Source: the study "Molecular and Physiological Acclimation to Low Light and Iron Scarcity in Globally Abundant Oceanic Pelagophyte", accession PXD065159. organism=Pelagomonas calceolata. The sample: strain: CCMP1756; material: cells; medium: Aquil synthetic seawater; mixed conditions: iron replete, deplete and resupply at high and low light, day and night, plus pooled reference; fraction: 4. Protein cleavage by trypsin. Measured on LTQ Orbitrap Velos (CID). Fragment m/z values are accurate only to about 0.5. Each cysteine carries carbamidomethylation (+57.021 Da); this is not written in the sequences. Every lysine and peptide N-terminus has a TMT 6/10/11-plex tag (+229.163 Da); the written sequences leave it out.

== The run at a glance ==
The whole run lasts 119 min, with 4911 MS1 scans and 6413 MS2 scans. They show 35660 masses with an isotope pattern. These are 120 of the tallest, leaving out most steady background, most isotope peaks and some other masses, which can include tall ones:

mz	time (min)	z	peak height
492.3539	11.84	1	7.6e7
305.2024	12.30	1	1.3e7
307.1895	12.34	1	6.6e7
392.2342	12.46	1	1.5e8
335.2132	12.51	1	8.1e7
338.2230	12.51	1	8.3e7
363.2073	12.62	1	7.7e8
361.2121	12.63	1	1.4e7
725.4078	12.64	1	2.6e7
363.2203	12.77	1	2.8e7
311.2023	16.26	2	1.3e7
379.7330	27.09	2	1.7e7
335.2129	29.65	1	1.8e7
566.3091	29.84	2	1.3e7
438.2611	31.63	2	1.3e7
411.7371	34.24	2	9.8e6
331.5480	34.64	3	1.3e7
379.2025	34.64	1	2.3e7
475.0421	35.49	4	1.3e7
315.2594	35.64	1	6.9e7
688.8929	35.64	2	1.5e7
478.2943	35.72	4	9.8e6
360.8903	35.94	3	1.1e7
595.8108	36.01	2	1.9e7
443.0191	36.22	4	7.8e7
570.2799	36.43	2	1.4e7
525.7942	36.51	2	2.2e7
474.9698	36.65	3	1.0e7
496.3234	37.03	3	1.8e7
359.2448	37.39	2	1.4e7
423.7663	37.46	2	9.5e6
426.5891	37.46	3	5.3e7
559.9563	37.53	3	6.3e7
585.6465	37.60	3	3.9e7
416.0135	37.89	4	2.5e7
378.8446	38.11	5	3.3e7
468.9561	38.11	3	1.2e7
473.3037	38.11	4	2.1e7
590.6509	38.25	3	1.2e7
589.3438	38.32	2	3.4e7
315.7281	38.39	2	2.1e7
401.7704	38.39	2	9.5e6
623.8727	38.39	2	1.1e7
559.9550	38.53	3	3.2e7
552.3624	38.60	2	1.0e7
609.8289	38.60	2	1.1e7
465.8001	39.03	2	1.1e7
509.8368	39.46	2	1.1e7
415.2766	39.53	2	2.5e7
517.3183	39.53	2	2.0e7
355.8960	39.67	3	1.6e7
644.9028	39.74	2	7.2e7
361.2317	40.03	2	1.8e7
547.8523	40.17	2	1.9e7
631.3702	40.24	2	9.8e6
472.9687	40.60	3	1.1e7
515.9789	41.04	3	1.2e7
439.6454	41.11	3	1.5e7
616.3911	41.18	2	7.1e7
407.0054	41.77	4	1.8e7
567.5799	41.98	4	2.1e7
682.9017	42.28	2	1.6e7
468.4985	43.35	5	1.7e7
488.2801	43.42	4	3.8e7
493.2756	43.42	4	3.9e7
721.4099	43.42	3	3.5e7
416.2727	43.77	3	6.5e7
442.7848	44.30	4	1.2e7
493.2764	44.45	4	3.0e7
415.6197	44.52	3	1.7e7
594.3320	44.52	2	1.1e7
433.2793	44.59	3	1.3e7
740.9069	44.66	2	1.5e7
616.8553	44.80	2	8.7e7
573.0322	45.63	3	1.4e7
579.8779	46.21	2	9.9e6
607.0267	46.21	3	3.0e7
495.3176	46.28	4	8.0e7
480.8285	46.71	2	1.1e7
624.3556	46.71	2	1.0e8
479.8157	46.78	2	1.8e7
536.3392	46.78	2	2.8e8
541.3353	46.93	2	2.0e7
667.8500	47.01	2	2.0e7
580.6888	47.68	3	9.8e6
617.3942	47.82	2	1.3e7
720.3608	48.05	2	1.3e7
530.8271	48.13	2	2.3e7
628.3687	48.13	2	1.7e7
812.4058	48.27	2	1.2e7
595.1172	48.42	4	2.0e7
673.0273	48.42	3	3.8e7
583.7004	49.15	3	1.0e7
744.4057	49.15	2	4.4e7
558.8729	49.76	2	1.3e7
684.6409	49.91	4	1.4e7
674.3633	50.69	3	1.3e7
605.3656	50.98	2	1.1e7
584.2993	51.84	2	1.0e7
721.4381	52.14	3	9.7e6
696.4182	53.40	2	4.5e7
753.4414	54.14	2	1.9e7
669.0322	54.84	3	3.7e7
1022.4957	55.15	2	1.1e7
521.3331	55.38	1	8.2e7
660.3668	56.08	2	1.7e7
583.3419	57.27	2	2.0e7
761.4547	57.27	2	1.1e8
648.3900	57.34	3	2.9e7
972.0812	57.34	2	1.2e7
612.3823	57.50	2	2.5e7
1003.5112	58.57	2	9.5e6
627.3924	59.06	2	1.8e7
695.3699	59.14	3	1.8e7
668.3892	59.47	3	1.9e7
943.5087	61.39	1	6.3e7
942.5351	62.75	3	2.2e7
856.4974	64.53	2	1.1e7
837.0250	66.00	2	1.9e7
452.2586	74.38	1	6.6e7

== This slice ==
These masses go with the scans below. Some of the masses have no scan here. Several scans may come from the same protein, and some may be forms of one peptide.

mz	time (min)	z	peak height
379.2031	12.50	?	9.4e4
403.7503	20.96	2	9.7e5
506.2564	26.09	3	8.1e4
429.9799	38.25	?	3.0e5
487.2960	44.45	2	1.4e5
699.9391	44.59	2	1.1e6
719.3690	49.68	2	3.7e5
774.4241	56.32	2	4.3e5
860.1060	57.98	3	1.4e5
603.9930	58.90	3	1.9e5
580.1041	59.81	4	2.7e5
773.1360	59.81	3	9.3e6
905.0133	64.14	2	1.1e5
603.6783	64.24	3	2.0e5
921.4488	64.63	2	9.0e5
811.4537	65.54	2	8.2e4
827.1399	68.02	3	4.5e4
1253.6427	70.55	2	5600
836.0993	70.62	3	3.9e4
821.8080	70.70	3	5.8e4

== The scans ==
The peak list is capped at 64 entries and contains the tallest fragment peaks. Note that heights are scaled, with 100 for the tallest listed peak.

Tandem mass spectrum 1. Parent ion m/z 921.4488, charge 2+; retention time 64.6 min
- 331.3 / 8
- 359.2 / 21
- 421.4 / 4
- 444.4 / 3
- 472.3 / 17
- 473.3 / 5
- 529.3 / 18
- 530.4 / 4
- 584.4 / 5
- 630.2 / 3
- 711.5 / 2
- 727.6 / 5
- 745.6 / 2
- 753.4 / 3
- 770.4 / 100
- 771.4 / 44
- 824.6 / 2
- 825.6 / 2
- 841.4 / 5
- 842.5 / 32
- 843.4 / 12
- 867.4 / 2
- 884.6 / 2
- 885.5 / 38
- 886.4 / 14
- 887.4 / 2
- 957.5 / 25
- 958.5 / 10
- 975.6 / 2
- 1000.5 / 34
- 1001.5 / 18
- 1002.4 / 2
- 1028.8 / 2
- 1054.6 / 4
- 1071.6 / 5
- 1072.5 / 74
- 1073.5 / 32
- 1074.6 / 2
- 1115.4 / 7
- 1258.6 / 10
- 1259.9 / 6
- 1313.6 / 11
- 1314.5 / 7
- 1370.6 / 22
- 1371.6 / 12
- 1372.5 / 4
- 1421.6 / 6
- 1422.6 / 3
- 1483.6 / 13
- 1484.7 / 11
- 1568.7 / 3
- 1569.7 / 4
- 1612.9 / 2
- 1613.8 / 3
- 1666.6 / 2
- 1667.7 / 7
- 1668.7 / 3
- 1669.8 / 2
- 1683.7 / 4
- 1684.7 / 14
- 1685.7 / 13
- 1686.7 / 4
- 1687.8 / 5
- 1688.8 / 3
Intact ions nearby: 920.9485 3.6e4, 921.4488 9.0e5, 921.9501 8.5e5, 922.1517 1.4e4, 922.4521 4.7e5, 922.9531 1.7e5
Match: ELGPTDDDWYFVR
Chance of being right: 99%
Protein: 40S ribosomal protein S19 (PECAL_1P14720, A0A8J2WX61)
Annotated peaks: 331.3 is a1, 359.2 is b1, 421.4 is y3, 444.4 is a2, 472.3 is b2, 473.3 is b2 M+1, 529.3 is b3, 530.4 is b3 M+1, 584.4 is y4, 727.6 is b5, 753.4 is y5-NH3, 770.4 is y5, 771.4 is y5 M+1, 824.6 is b6-H2O, 842.5 is b6, 843.4 is b6 M+1, 867.4 is y6-H2O, 885.5 is y6, 886.4 is y6 M+1, 957.5 is b7, 958.5 is b7 M+1, 1000.5 is y7, 1001.5 is y7 M+1, 1054.6 is b8-H2O, 1072.5 is b8, 1073.5 is b8 M+1, 1115.4 is y8, 1258.6 is b9, 1313.6 is y10, 1314.5 is y10 M+1, 1370.6 is y11, 1371.6 is y11 M+1, 1421.6 is b10, 1422.6 is b10 M+1, 1483.6 is y12, 1484.7 is y12 M+1, 1568.7 is b11, 1667.7 is b12, 1668.7 is b12 M+1

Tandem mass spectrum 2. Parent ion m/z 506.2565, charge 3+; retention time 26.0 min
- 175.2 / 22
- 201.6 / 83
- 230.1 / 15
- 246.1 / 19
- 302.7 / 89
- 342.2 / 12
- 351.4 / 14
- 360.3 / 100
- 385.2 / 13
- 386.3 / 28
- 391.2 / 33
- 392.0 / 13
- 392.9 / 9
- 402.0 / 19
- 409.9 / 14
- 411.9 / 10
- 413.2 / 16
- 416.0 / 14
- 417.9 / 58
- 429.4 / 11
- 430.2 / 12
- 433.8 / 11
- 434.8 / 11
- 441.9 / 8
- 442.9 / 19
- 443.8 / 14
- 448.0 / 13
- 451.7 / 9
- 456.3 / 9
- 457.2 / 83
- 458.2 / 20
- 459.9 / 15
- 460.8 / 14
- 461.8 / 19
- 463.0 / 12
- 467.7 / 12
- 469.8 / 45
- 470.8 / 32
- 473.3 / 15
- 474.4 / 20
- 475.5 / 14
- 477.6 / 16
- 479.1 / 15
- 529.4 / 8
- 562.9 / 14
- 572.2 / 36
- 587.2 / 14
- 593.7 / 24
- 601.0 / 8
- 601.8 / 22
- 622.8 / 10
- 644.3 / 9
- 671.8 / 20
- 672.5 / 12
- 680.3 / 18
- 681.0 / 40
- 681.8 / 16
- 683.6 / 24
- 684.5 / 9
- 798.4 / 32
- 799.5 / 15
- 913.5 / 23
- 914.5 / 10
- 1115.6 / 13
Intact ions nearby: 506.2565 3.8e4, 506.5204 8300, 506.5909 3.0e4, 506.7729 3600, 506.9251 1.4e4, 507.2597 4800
Match: GVAPEDDSDARR
Chance of being right: 99%
Protein: Fungal lipase-type domain-containing protein (PECAL_4P23910, A0A8J2X1P0)
Annotated peaks: 175.2 is y1, 201.6 is y3++, 302.7 is y5++, 360.3 is y6++, 386.3 is b2, 417.9 is y7++, 429.4 is a3, 457.2 is b3 or b7++, 593.7 is b10++, 671.8 is b11++, 683.6 is b5, 684.5 is b5 M+1, 798.4 is b6, 799.5 is b6 M+1, 913.5 is b7, 914.5 is b7 M+1, 1115.6 is b9

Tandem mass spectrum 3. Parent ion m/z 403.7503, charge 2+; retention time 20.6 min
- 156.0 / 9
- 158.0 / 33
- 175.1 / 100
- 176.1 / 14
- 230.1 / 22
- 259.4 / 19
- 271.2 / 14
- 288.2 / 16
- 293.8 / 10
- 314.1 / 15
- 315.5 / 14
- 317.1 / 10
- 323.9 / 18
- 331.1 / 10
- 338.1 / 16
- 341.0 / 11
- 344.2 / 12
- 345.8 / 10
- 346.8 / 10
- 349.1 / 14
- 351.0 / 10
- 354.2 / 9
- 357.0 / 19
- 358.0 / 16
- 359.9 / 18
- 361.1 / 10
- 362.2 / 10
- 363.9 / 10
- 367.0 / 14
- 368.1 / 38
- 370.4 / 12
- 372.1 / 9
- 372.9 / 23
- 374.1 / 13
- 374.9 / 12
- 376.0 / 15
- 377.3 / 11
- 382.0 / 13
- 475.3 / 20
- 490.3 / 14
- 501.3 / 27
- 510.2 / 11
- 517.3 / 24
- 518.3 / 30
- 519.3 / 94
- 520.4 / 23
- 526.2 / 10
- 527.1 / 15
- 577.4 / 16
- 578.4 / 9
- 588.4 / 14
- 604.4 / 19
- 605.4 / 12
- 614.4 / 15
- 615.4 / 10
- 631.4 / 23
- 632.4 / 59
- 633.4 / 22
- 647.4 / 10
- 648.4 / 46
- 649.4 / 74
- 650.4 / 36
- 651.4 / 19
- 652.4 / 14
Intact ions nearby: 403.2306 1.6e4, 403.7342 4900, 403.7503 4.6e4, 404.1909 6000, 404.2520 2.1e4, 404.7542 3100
Match: unassigned

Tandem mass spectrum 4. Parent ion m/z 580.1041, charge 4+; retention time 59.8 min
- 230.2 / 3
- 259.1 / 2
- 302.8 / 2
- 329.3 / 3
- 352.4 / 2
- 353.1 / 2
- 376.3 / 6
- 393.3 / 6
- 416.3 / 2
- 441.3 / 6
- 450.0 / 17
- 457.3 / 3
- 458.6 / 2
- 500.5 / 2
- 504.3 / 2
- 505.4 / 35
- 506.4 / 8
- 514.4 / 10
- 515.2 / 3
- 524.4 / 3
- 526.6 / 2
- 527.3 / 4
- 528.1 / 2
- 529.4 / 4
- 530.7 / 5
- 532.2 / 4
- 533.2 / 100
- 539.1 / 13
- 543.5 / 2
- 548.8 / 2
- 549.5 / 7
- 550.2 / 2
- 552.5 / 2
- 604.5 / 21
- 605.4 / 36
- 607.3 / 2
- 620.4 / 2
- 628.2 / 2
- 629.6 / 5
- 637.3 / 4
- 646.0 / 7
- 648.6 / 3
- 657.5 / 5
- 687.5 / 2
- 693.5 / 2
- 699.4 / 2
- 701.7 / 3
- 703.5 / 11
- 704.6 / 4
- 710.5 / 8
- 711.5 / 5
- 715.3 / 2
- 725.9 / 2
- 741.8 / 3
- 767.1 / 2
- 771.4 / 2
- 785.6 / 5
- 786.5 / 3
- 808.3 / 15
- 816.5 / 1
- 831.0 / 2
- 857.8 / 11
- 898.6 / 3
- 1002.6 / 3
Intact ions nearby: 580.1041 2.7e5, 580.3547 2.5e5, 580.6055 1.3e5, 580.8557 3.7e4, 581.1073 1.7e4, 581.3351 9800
Match: SVLQQLEETKVVEK
Chance of being right: 99%
Protein: 40S ribosomal protein S19 (PECAL_1P14720, A0A8J2WX61)
Annotated peaks: 352.4 is y4++, 376.3 is y1, 416.3 is b2, 450.0 is b6++, 505.4 is y2, 506.4 is y2 M+1, 514.4 is b7++, 529.4 is b3, 604.5 is y3, 620.4 is b9-H2O++, 646.0 is y7++, 657.5 is b4, 703.5 is y4, 704.6 is y4 M+1, 710.5 is y8++, 767.1 is y9++, 785.6 is b5, 786.5 is b5 M+1, 808.3 is b10++, 857.8 is b11++, 898.6 is b6

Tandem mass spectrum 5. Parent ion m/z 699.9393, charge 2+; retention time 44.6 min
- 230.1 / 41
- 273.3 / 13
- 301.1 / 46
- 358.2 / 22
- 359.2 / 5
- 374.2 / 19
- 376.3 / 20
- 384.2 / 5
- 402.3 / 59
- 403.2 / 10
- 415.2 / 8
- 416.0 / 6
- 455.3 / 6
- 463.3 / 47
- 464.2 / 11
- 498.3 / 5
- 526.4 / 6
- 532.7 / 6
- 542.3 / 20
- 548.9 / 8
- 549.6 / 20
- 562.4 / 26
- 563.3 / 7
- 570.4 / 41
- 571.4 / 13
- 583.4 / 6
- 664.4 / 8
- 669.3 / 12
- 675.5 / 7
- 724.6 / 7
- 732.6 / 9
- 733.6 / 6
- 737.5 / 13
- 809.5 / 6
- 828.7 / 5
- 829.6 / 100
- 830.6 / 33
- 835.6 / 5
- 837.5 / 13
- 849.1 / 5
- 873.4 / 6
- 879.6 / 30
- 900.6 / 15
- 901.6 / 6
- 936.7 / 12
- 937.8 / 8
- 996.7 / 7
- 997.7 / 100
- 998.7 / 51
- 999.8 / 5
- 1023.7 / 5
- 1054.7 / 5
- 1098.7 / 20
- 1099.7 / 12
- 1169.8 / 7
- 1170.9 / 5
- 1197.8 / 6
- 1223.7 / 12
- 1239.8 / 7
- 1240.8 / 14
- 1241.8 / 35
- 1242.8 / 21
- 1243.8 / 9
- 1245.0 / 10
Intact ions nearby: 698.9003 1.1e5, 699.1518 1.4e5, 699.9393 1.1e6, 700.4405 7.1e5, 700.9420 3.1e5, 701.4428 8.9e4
Match: ATPAPGLVSK
Chance of being right: 99%
Protein: Nucleoside phosphorylase domain-containing protein (PECAL_4P18780, A0A8J2SQ30)
Annotated peaks: 273.3 is a1, 301.1 is b1, 374.2 is a2, 376.3 is y1, 384.2 is b2-H2O, 402.3 is b2, 403.2 is b2 M+1, 415.2 is y6++, 463.3 is y2, 464.2 is y2 M+1, 542.3 is a4, 562.4 is y3, 563.3 is y3 M+1, 570.4 is b4, 571.4 is b4 M+1, 675.5 is y4, 732.6 is y5, 809.5 is a7, 829.6 is y6, 830.6 is y6 M+1, 837.5 is b7, 900.6 is y7, 901.6 is y7 M+1, 936.7 is b8, 937.8 is b8 M+1, 997.7 is y8, 998.7 is y8 M+1, 1023.7 is b9, 1098.7 is y9, 1099.7 is y9 M+1

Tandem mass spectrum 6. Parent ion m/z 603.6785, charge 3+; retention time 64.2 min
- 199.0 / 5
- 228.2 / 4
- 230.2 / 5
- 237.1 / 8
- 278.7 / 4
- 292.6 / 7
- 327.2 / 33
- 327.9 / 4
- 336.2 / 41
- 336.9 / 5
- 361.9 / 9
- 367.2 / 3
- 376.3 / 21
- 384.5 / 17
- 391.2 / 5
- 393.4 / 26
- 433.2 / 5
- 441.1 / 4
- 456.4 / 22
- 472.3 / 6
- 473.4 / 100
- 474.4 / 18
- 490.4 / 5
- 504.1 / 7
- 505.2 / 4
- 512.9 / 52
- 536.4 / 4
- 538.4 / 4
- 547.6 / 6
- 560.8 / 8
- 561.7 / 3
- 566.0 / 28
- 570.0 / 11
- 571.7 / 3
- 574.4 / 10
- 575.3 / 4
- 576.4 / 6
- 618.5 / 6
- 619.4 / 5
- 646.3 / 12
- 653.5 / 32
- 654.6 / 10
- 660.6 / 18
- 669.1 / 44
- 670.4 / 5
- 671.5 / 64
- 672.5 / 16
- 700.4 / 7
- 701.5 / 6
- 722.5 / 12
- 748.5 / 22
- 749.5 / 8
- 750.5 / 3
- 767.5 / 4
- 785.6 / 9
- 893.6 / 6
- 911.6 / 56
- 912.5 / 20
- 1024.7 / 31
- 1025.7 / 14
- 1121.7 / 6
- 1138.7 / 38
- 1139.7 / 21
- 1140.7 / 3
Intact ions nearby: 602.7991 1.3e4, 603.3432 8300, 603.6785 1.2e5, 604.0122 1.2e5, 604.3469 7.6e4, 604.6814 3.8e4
Match: FIEEYLNPTPK
Chance of being right: 99%
Protein: Uncharacterized protein (PCAL00307_LOCUS22176, A0A7S4A897)
Annotated peaks: 336.2 is y4++, 376.3 is y1, 384.5 is y5-H2O++, 393.4 is y5++, 456.4 is b5++ or y2-NH3, 472.3 is b2-H2O, 473.4 is y2, 474.4 is y2 M+1, 490.4 is b2, 512.9 is b6++, 560.8 is b7-H2O++, 570.0 is b7++, 574.4 is y3, 575.3 is y3 M+1, 618.5 is b8++, 653.5 is y4-H2O, 654.6 is y4-H2O M+1, 660.6 is y9++, 669.1 is b9++, 671.5 is y4, 672.5 is y4 M+1, 748.5 is b4, 749.5 is b4 M+1, 767.5 is y5-H2O, 785.6 is y5, 893.6 is b5-H2O, 911.6 is b5, 912.5 is b5 M+1, 1024.7 is b6, 1025.7 is b6 M+1, 1138.7 is b7, 1139.7 is b7 M+1

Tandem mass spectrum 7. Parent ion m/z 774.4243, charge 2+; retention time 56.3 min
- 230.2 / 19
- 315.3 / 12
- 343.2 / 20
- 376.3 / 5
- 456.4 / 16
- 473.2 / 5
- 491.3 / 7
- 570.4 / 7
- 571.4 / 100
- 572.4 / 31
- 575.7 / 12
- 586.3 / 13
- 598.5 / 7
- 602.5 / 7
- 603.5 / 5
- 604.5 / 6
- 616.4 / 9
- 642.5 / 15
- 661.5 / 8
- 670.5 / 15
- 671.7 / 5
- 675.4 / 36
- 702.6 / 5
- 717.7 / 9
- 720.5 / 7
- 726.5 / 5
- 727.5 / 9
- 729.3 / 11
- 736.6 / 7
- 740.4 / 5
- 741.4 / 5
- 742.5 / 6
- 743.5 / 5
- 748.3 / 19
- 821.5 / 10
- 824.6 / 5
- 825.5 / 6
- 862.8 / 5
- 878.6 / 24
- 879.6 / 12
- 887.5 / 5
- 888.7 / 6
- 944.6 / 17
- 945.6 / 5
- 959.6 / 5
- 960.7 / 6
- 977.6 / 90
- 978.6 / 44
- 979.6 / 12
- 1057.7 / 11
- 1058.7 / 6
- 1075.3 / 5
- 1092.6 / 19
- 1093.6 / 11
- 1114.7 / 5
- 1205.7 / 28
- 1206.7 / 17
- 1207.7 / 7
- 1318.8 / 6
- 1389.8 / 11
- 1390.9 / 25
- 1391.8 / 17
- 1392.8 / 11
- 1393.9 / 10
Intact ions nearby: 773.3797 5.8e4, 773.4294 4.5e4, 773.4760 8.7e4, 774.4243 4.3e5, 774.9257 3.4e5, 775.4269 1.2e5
Match: ILDVGCGIGGTTR
Chance of being right: 99%
Protein: Methyltransferase type 11 domain-containing protein (PECAL_3P21520, A0A8J2SJU6)
Annotated peaks: 315.3 is a1, 343.2 is b1, 456.4 is b2, 491.3 is y5, 571.4 is b3, 572.4 is b3 M+1, 586.3 is y6-H2O, 604.5 is y6, 642.5 is a4, 661.5 is y7, 670.5 is b4, 671.7 is b4 M+1, 727.5 is b5, 821.5 is y8, 878.6 is y9, 879.6 is y9 M+1, 887.5 is b6, 944.6 is b7, 945.6 is b7 M+1, 959.6 is y10-H2O, 960.7 is y10-NH3, 977.6 is y10, 978.6 is y10 M+1, 1057.7 is b8, 1058.7 is b8 M+1, 1092.6 is y11, 1093.6 is y11 M+1, 1114.7 is b9, 1205.7 is y12, 1206.7 is y12 M+1

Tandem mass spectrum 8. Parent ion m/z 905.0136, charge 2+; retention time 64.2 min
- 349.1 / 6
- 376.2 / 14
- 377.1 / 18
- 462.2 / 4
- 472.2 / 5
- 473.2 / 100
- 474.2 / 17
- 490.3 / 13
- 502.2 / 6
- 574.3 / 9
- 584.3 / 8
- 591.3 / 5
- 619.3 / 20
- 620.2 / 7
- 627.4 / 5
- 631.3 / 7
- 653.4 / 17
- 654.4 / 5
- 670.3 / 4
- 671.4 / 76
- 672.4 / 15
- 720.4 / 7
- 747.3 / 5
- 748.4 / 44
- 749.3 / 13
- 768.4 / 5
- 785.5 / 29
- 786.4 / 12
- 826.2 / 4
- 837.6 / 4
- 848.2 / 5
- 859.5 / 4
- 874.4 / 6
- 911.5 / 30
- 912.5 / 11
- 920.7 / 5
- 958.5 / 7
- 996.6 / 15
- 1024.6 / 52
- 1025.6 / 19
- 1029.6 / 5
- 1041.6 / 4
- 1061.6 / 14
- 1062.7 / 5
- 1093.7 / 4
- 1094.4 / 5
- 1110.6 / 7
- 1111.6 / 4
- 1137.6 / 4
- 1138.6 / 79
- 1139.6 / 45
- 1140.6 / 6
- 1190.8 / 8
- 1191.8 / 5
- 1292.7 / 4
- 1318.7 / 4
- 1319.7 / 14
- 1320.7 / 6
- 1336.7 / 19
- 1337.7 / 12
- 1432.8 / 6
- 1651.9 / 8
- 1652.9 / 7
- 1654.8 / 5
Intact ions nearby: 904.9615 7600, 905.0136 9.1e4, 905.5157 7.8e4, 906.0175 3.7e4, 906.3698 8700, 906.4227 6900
Same neutral mass as scan 6, in a different charge state and at about the same time. Recurring here: that scan's b5, b6, b7, y1, y2, y3, y4 and y5.
Match: FIEEYLNPTPK
Chance of being right: 99%
Protein: Uncharacterized protein (PCAL00307_LOCUS22176, A0A7S4A897)
Annotated peaks: 349.1 is a1, 376.2 is y1, 377.1 is b1, 462.2 is a2, 472.2 is b2-H2O, 473.2 is y2, 474.2 is y2 M+1, 490.3 is b2, 574.3 is y3, 591.3 is a3, 619.3 is b3, 620.2 is b3 M+1, 653.4 is y4-H2O, 671.4 is y4, 672.4 is y4 M+1, 720.4 is a4, 748.4 is b4, 749.3 is b4 M+1, 768.4 is y5-NH3, 785.5 is y5, 786.4 is y5 M+1, 911.5 is b5, 912.5 is b5 M+1, 996.6 is a6, 1024.6 is b6, 1025.6 is b6 M+1, 1061.6 is y7, 1062.7 is y7 M+1, 1110.6 is a7, 1138.6 is b7, 1139.6 is b7 M+1, 1190.8 is y8, 1191.8 is y8 M+1, 1318.7 is b9-H2O, 1319.7 is y9, 1320.7 is y9 M+1, 1336.7 is b9, 1337.7 is b9 M+1, 1432.8 is y10

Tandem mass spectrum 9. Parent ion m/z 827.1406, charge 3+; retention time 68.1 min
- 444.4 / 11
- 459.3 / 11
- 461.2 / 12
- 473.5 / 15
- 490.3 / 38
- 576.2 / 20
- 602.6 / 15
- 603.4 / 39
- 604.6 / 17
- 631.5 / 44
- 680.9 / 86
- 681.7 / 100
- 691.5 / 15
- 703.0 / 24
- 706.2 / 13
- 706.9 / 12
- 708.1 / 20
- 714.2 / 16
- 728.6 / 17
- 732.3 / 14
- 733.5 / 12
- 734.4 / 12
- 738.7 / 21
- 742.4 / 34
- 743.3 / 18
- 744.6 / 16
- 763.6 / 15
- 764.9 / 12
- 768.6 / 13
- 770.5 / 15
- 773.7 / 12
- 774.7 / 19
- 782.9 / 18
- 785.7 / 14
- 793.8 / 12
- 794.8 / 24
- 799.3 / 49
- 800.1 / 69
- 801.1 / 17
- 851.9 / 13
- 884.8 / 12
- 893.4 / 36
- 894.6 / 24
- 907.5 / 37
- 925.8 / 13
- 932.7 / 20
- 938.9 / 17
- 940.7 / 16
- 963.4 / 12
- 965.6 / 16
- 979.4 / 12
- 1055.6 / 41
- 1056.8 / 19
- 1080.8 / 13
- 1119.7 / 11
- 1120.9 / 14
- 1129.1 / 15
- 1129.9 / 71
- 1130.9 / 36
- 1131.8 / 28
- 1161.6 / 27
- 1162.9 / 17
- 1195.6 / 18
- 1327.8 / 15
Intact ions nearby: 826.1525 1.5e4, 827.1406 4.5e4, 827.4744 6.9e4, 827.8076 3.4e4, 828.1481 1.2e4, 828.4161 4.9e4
Match: TQGDM(+15.99)ILDKALSEIGGK
Chance of being right: 99%
Protein: hydroxymethylbilane synthase (PECAL_2P00370, A0A8J2WSW8)
Annotated peaks: 459.3 is b2, 490.3 is y3, 603.4 is y4, 604.6 is y4 M+1, 631.5 is b4, 680.9 is y9++, 732.3 is y5, 738.7 is y10++, 774.7 is b10++, 851.9 is y12++, 932.7 is y7, 938.9 is b13++, 1119.7 is b8

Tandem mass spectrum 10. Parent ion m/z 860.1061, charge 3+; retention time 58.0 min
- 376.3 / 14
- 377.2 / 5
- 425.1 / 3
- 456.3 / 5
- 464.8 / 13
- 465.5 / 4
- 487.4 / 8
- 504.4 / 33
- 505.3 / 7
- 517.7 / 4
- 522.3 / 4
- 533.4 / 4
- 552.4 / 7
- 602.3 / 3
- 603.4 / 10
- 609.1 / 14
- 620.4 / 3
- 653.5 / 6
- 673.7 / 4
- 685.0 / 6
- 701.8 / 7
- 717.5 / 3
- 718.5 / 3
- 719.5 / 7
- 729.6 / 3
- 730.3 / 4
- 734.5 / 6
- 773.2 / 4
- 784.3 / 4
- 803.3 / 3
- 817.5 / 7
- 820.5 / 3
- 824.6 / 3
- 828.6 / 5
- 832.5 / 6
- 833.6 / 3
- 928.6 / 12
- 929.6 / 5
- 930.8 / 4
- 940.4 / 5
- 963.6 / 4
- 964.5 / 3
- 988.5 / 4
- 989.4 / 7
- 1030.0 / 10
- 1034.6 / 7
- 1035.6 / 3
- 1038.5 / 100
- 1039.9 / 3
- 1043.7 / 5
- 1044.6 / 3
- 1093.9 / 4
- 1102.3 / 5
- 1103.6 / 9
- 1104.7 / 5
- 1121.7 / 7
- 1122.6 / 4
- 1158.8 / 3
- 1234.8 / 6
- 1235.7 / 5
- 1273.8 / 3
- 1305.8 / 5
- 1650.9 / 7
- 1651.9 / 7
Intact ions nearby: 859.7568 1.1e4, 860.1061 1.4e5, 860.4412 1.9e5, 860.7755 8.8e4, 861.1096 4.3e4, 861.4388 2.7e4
Match: FGVSVEDASLADDDPNNVQK
Chance of being right: 99%
Protein: Uncharacterized protein (PECAL_1P07440, A0A8J2S605)
Annotated peaks: 376.3 is y1, 464.8 is y6++, 487.4 is y2-NH3, 504.4 is y2, 505.3 is y2 M+1, 533.4 is b3, 603.4 is y3, 609.1 is b10-H2O++, 620.4 is b4, 653.5 is b11++, 717.5 is y4, 719.5 is b5, 729.6 is y11++, 773.2 is y12++, 928.6 is y6, 929.6 is y6 M+1, 963.6 is b7, 964.5 is b7 M+1, 988.5 is b17++, 1034.6 is b8, 1035.6 is b8 M+1, 1043.7 is y7, 1044.6 is y7 M+1, 1103.6 is b9-H2O, 1104.7 is b9-H2O M+1, 1121.7 is b9, 1122.6 is b9 M+1, 1158.8 is y8, 1234.8 is b10, 1235.7 is b10 M+1, 1273.8 is y9, 1305.8 is b11, 1650.9 is b14, 1651.9 is b14 M+1

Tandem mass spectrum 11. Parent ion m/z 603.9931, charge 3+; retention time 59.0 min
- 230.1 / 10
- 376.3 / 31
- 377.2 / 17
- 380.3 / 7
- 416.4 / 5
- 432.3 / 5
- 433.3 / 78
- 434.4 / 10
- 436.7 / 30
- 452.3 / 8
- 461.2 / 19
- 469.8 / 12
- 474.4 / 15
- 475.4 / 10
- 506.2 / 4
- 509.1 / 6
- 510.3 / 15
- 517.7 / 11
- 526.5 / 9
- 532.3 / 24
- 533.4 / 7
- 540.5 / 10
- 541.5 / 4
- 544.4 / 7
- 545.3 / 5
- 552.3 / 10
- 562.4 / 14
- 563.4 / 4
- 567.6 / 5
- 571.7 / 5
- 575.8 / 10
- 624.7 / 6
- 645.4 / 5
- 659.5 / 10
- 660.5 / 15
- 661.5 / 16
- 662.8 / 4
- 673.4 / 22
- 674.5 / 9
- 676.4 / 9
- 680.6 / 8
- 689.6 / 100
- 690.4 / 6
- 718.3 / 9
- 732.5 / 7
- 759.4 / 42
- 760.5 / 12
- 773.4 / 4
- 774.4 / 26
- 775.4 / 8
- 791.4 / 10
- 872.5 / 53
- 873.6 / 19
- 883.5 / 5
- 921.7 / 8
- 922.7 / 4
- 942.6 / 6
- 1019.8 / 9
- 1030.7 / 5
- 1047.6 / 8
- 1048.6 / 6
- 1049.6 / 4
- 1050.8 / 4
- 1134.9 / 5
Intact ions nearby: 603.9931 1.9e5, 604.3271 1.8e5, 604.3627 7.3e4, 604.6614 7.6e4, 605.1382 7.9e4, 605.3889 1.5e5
Match: SVDEVLFDNEGK
Chance of being right: 99%
Protein: Rab GDP dissociation inhibitor (PCAL00307_LOCUS10979, A0A7S4E7S1)
Annotated peaks: 376.3 is y1, 433.3 is y2, 434.4 is y2 M+1, 436.7 is b6++, 469.8 is y6++, 510.3 is b7++, 526.5 is y7++, 544.4 is y3-H2O, 562.4 is y3, 563.4 is y3 M+1, 575.8 is y8++, 659.5 is y4-NH3, 660.5 is b4, 676.4 is y4, 689.6 is b10++, 718.3 is b11++, 759.4 is b5, 760.5 is b5 M+1, 773.4 is y5-H2O, 774.4 is y5-NH3, 775.4 is y5-NH3 M+1, 791.4 is y5, 872.5 is b6, 873.6 is b6 M+1

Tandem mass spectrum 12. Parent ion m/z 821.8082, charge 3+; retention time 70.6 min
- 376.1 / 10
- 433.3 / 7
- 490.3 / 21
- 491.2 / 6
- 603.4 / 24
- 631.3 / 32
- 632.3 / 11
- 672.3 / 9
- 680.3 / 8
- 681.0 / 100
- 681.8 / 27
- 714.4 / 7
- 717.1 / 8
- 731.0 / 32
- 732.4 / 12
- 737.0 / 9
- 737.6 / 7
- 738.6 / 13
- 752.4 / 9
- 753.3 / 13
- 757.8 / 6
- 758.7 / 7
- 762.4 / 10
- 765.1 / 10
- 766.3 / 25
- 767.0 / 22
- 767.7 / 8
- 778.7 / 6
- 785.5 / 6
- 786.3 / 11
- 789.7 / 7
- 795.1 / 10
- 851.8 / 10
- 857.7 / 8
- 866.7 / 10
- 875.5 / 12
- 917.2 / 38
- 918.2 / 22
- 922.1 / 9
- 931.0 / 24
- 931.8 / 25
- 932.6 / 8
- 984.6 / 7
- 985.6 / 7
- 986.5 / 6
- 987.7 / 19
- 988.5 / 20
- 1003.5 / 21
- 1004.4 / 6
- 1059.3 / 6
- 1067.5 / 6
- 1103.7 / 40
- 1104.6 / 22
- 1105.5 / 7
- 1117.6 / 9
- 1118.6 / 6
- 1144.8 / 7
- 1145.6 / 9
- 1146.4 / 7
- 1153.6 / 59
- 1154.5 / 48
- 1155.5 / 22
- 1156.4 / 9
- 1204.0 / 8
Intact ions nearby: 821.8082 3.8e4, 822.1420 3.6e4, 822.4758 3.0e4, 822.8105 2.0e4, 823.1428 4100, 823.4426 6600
Compared with scan 9, the neutral mass is about 16.00 Da lighter. Recurring here: that scan's b4, y3, y4, y5, y9++, y10++ and y12++. Moved by the same mass, divided by the ion's charge: scan 9's b8 to 1103.7, b10++ to 766.3, b13++ to 931.0.
Match: TQGDMILDKALSEIGGK
Chance of being right: 99%
Protein: hydroxymethylbilane synthase (PECAL_2P00370, A0A8J2WSW8)
Annotated peaks: 376.1 is y1, 433.3 is y2, 490.3 is y3, 491.2 is y3 M+1, 603.4 is y4, 631.3 is b4, 632.3 is b4 M+1, 681.0 is y9++, 714.4 is y5-H2O, 731.0 is b9++, 732.4 is y5, 738.6 is y10++, 762.4 is b5, 766.3 is b10++, 795.1 is y11++, 851.8 is y12++, 857.7 is b12-H2O++, 866.7 is b12++, 875.5 is b6, 917.2 is y13++, 922.1 is b13-H2O++, 931.0 is b13++, 985.6 is y8-H2O, 987.7 is b14++, 988.5 is b7, 1003.5 is y8 or y15++, 1103.7 is b8, 1104.6 is b8 M+1

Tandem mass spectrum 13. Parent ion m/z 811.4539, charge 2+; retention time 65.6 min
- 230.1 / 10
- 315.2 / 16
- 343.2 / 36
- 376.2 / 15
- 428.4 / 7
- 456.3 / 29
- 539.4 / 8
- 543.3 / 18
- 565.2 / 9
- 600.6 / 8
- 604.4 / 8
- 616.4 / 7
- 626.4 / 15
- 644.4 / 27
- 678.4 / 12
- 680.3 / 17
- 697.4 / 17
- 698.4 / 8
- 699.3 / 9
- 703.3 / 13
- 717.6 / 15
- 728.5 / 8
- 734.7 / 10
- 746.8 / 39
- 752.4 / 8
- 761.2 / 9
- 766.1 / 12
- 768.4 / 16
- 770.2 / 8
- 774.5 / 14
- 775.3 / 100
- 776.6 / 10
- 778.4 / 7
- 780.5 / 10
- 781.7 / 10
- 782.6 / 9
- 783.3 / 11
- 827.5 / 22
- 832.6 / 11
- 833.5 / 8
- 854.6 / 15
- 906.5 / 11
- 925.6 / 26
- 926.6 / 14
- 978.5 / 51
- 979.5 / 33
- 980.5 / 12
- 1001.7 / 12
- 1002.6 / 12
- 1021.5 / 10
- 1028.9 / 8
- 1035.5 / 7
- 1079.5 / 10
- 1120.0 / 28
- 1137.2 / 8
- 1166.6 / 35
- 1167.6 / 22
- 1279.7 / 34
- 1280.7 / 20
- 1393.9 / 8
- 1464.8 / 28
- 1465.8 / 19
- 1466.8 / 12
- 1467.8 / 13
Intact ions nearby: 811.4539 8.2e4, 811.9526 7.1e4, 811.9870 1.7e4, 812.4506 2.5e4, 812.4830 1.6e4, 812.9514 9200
Match: LISTPLAPMYMR
Chance of being right: 99%
Protein: Bestrophin homolog (PECAL_6P04240, A0A8J2X3C2)
Annotated peaks: 315.2 is a1, 343.2 is b1, 428.4 is a2, 456.3 is b2, 543.3 is b3, 616.4 is a4, 626.4 is b4-H2O, 644.4 is b4, 680.3 is y5-NH3, 697.4 is y5, 698.4 is y5 M+1, 768.4 is y6, 854.6 is b6, 925.6 is b7, 926.6 is b7 M+1, 978.5 is y8, 979.5 is y8 M+1, 1079.5 is y9, 1166.6 is y10, 1167.6 is y10 M+1, 1279.7 is y11, 1280.7 is y11 M+1

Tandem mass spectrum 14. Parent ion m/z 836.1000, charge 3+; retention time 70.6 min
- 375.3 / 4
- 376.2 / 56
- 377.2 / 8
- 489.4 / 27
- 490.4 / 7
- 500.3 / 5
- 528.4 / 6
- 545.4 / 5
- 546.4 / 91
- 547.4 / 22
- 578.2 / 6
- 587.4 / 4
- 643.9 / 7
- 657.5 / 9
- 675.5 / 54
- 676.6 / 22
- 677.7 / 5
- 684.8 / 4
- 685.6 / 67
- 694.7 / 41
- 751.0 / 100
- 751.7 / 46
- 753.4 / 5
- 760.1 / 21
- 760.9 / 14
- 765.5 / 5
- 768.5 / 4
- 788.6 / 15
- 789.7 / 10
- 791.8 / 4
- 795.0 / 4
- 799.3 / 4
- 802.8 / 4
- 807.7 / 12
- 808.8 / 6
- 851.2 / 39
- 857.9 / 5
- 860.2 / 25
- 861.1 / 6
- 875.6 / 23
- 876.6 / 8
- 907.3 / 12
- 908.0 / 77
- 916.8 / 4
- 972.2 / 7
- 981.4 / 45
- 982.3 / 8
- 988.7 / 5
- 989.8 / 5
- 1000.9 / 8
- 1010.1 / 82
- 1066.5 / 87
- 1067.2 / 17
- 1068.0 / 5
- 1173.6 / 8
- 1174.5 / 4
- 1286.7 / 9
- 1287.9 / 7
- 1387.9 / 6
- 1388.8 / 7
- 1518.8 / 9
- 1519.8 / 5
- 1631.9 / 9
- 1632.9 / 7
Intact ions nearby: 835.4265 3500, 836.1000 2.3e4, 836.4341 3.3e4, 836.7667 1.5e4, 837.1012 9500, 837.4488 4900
Match: GM(+15.99)DTDTGSYLTMISLEGLK
Chance of being right: 99%
Protein: Urea transporter (PCAL00307_LOCUS14949, A0A7S4A030)
Annotated peaks: 376.2 is y1, 377.2 is y1 M+1, 489.4 is y2, 490.4 is y2 M+1, 528.4 is y3-H2O, 546.4 is y3, 547.4 is y3 M+1, 578.2 is b9-H2O++, 587.4 is b9++, 643.9 is b10++, 657.5 is y4-H2O, 675.5 is y4, 676.6 is y4 M+1, 685.6 is b11-H2O++, 694.7 is b11++, 751.0 is b12-H2O++, 760.1 is b12++, 765.5 is b5, 788.6 is y5, 789.7 is y5 M+1, 807.7 is b13-H2O++, 851.2 is b14-H2O++, 860.2 is b14++, 875.6 is y6, 876.6 is y6 M+1, 916.8 is b15++, 972.2 is b16-H2O++, 981.4 is b16++, 988.7 is y7, 1066.5 is b18++, 1173.6 is b9, 1174.5 is b9 M+1, 1286.7 is b10, 1287.9 is b10 M+1, 1518.8 is b12, 1519.8 is b12 M+1, 1631.9 is b13, 1632.9 is b13 M+1

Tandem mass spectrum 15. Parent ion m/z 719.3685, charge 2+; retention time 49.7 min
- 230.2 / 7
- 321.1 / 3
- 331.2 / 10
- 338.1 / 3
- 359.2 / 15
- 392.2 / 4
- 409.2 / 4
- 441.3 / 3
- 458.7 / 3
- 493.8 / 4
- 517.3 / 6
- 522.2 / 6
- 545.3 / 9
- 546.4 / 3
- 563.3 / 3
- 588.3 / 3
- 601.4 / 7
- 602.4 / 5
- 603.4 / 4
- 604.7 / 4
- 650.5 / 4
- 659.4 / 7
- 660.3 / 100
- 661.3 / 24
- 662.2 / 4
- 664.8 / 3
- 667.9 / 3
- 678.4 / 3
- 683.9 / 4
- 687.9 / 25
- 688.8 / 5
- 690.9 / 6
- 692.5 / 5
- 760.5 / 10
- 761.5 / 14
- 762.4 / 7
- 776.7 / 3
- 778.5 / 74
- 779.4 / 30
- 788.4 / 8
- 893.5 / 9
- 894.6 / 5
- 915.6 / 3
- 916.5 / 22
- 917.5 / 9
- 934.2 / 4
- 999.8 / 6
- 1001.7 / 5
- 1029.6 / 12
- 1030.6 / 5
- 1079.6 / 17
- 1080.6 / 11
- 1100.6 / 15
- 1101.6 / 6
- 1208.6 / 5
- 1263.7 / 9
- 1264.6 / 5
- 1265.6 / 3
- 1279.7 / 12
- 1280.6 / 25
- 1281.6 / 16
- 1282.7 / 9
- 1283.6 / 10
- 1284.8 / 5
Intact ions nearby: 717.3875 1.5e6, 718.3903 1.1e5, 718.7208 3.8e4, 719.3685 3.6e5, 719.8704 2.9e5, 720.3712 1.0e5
Match: EWDQQIAYR
Chance of being right: 99%
Protein: Bestrophin homolog (PECAL_6P04240, A0A8J2X3C2)
Annotated peaks: 331.2 is a1, 338.1 is y2, 359.2 is b1, 392.2 is y3-NH3, 409.2 is y3, 517.3 is a2, 522.2 is y4, 545.3 is b2, 546.4 is b2 M+1, 650.5 is y5, 660.3 is b3, 661.3 is b3 M+1, 760.5 is y6-H2O or a4, 761.5 is y6-NH3, 762.4 is y6-NH3 M+1, 778.5 is y6, 779.4 is y6 M+1, 788.4 is b4, 893.5 is y7, 894.6 is y7 M+1, 916.5 is b5, 917.5 is b5 M+1, 1029.6 is b6, 1030.6 is b6 M+1, 1079.6 is y8, 1080.6 is y8 M+1, 1100.6 is b7, 1101.6 is b7 M+1, 1263.7 is b8, 1264.6 is b8 M+1

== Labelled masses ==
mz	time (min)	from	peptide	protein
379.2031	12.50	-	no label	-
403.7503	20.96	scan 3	no label	-
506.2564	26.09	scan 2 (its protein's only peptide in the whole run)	GVAPEDDSDARR	Fungal lipase-type domain-containing protein (A0A8J2X1P0) (rests on one peptide)
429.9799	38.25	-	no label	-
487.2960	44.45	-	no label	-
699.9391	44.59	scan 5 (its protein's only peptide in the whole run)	ATPAPGLVSK	Nucleoside phosphorylase domain-containing protein (A0A8J2SQ30) (rests on one peptide)
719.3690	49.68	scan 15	EWDQQIAYR	Bestrophin homolog (A0A8J2X3C2)
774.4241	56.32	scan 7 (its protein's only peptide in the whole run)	ILDVGCGIGGTTR	Methyltransferase type 11 domain-containing protein (A0A8J2SJU6) (rests on one peptide)
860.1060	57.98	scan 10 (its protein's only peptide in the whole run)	FGVSVEDASLADDDPNNVQK	Uncharacterized protein (A0A8J2S605) (rests on one peptide)
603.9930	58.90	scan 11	SVDEVLFDNEGK	Rab GDP dissociation inhibitor (A0A7S4E7S1)
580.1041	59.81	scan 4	SVLQQLEETKVVEK	40S ribosomal protein S19 (A0A8J2WX61)
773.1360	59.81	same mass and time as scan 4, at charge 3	SVLQQLEETKVVEK	40S ribosomal protein S19 (A0A8J2WX61)
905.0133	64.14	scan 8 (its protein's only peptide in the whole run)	FIEEYLNPTPK	Uncharacterized protein (A0A7S4A897) (rests on one peptide)
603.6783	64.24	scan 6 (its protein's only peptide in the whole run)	FIEEYLNPTPK	Uncharacterized protein (A0A7S4A897) (rests on one peptide)
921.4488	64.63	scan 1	ELGPTDDDWYFVR	40S ribosomal protein S19 (A0A8J2WX61)
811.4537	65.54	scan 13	LISTPLAPMYMR	Bestrophin homolog (A0A8J2X3C2)
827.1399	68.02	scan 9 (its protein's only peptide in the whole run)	TQGDM(+15.99)ILDKALSEIGGK	hydroxymethylbilane synthase (A0A8J2WSW8) (rests on one peptide)
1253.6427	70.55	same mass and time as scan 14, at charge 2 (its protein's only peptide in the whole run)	GM(+15.99)DTDTGSYLTMISLEGLK	Urea transporter (A0A7S4A030) (rests on one peptide)
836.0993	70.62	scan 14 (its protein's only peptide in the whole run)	GM(+15.99)DTDTGSYLTMISLEGLK	Urea transporter (A0A7S4A030) (rests on one peptide)
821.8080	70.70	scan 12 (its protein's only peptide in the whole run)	TQGDMILDKALSEIGGK	hydroxymethylbilane synthase (A0A8J2WSW8) (rests on one peptide)

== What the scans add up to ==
- Scans 1 and 4: 2 peptides of 40S ribosomal protein S19 (PECAL_1P14720, A0A8J2WX61). These scans cover residues 49-61 and 107-120 of its 150 residues.
- Scans 13 and 15: 2 peptides of Bestrophin homolog (PECAL_6P04240, A0A8J2X3C2). These scans cover residues 78-86 and 277-288 of its 363 residues.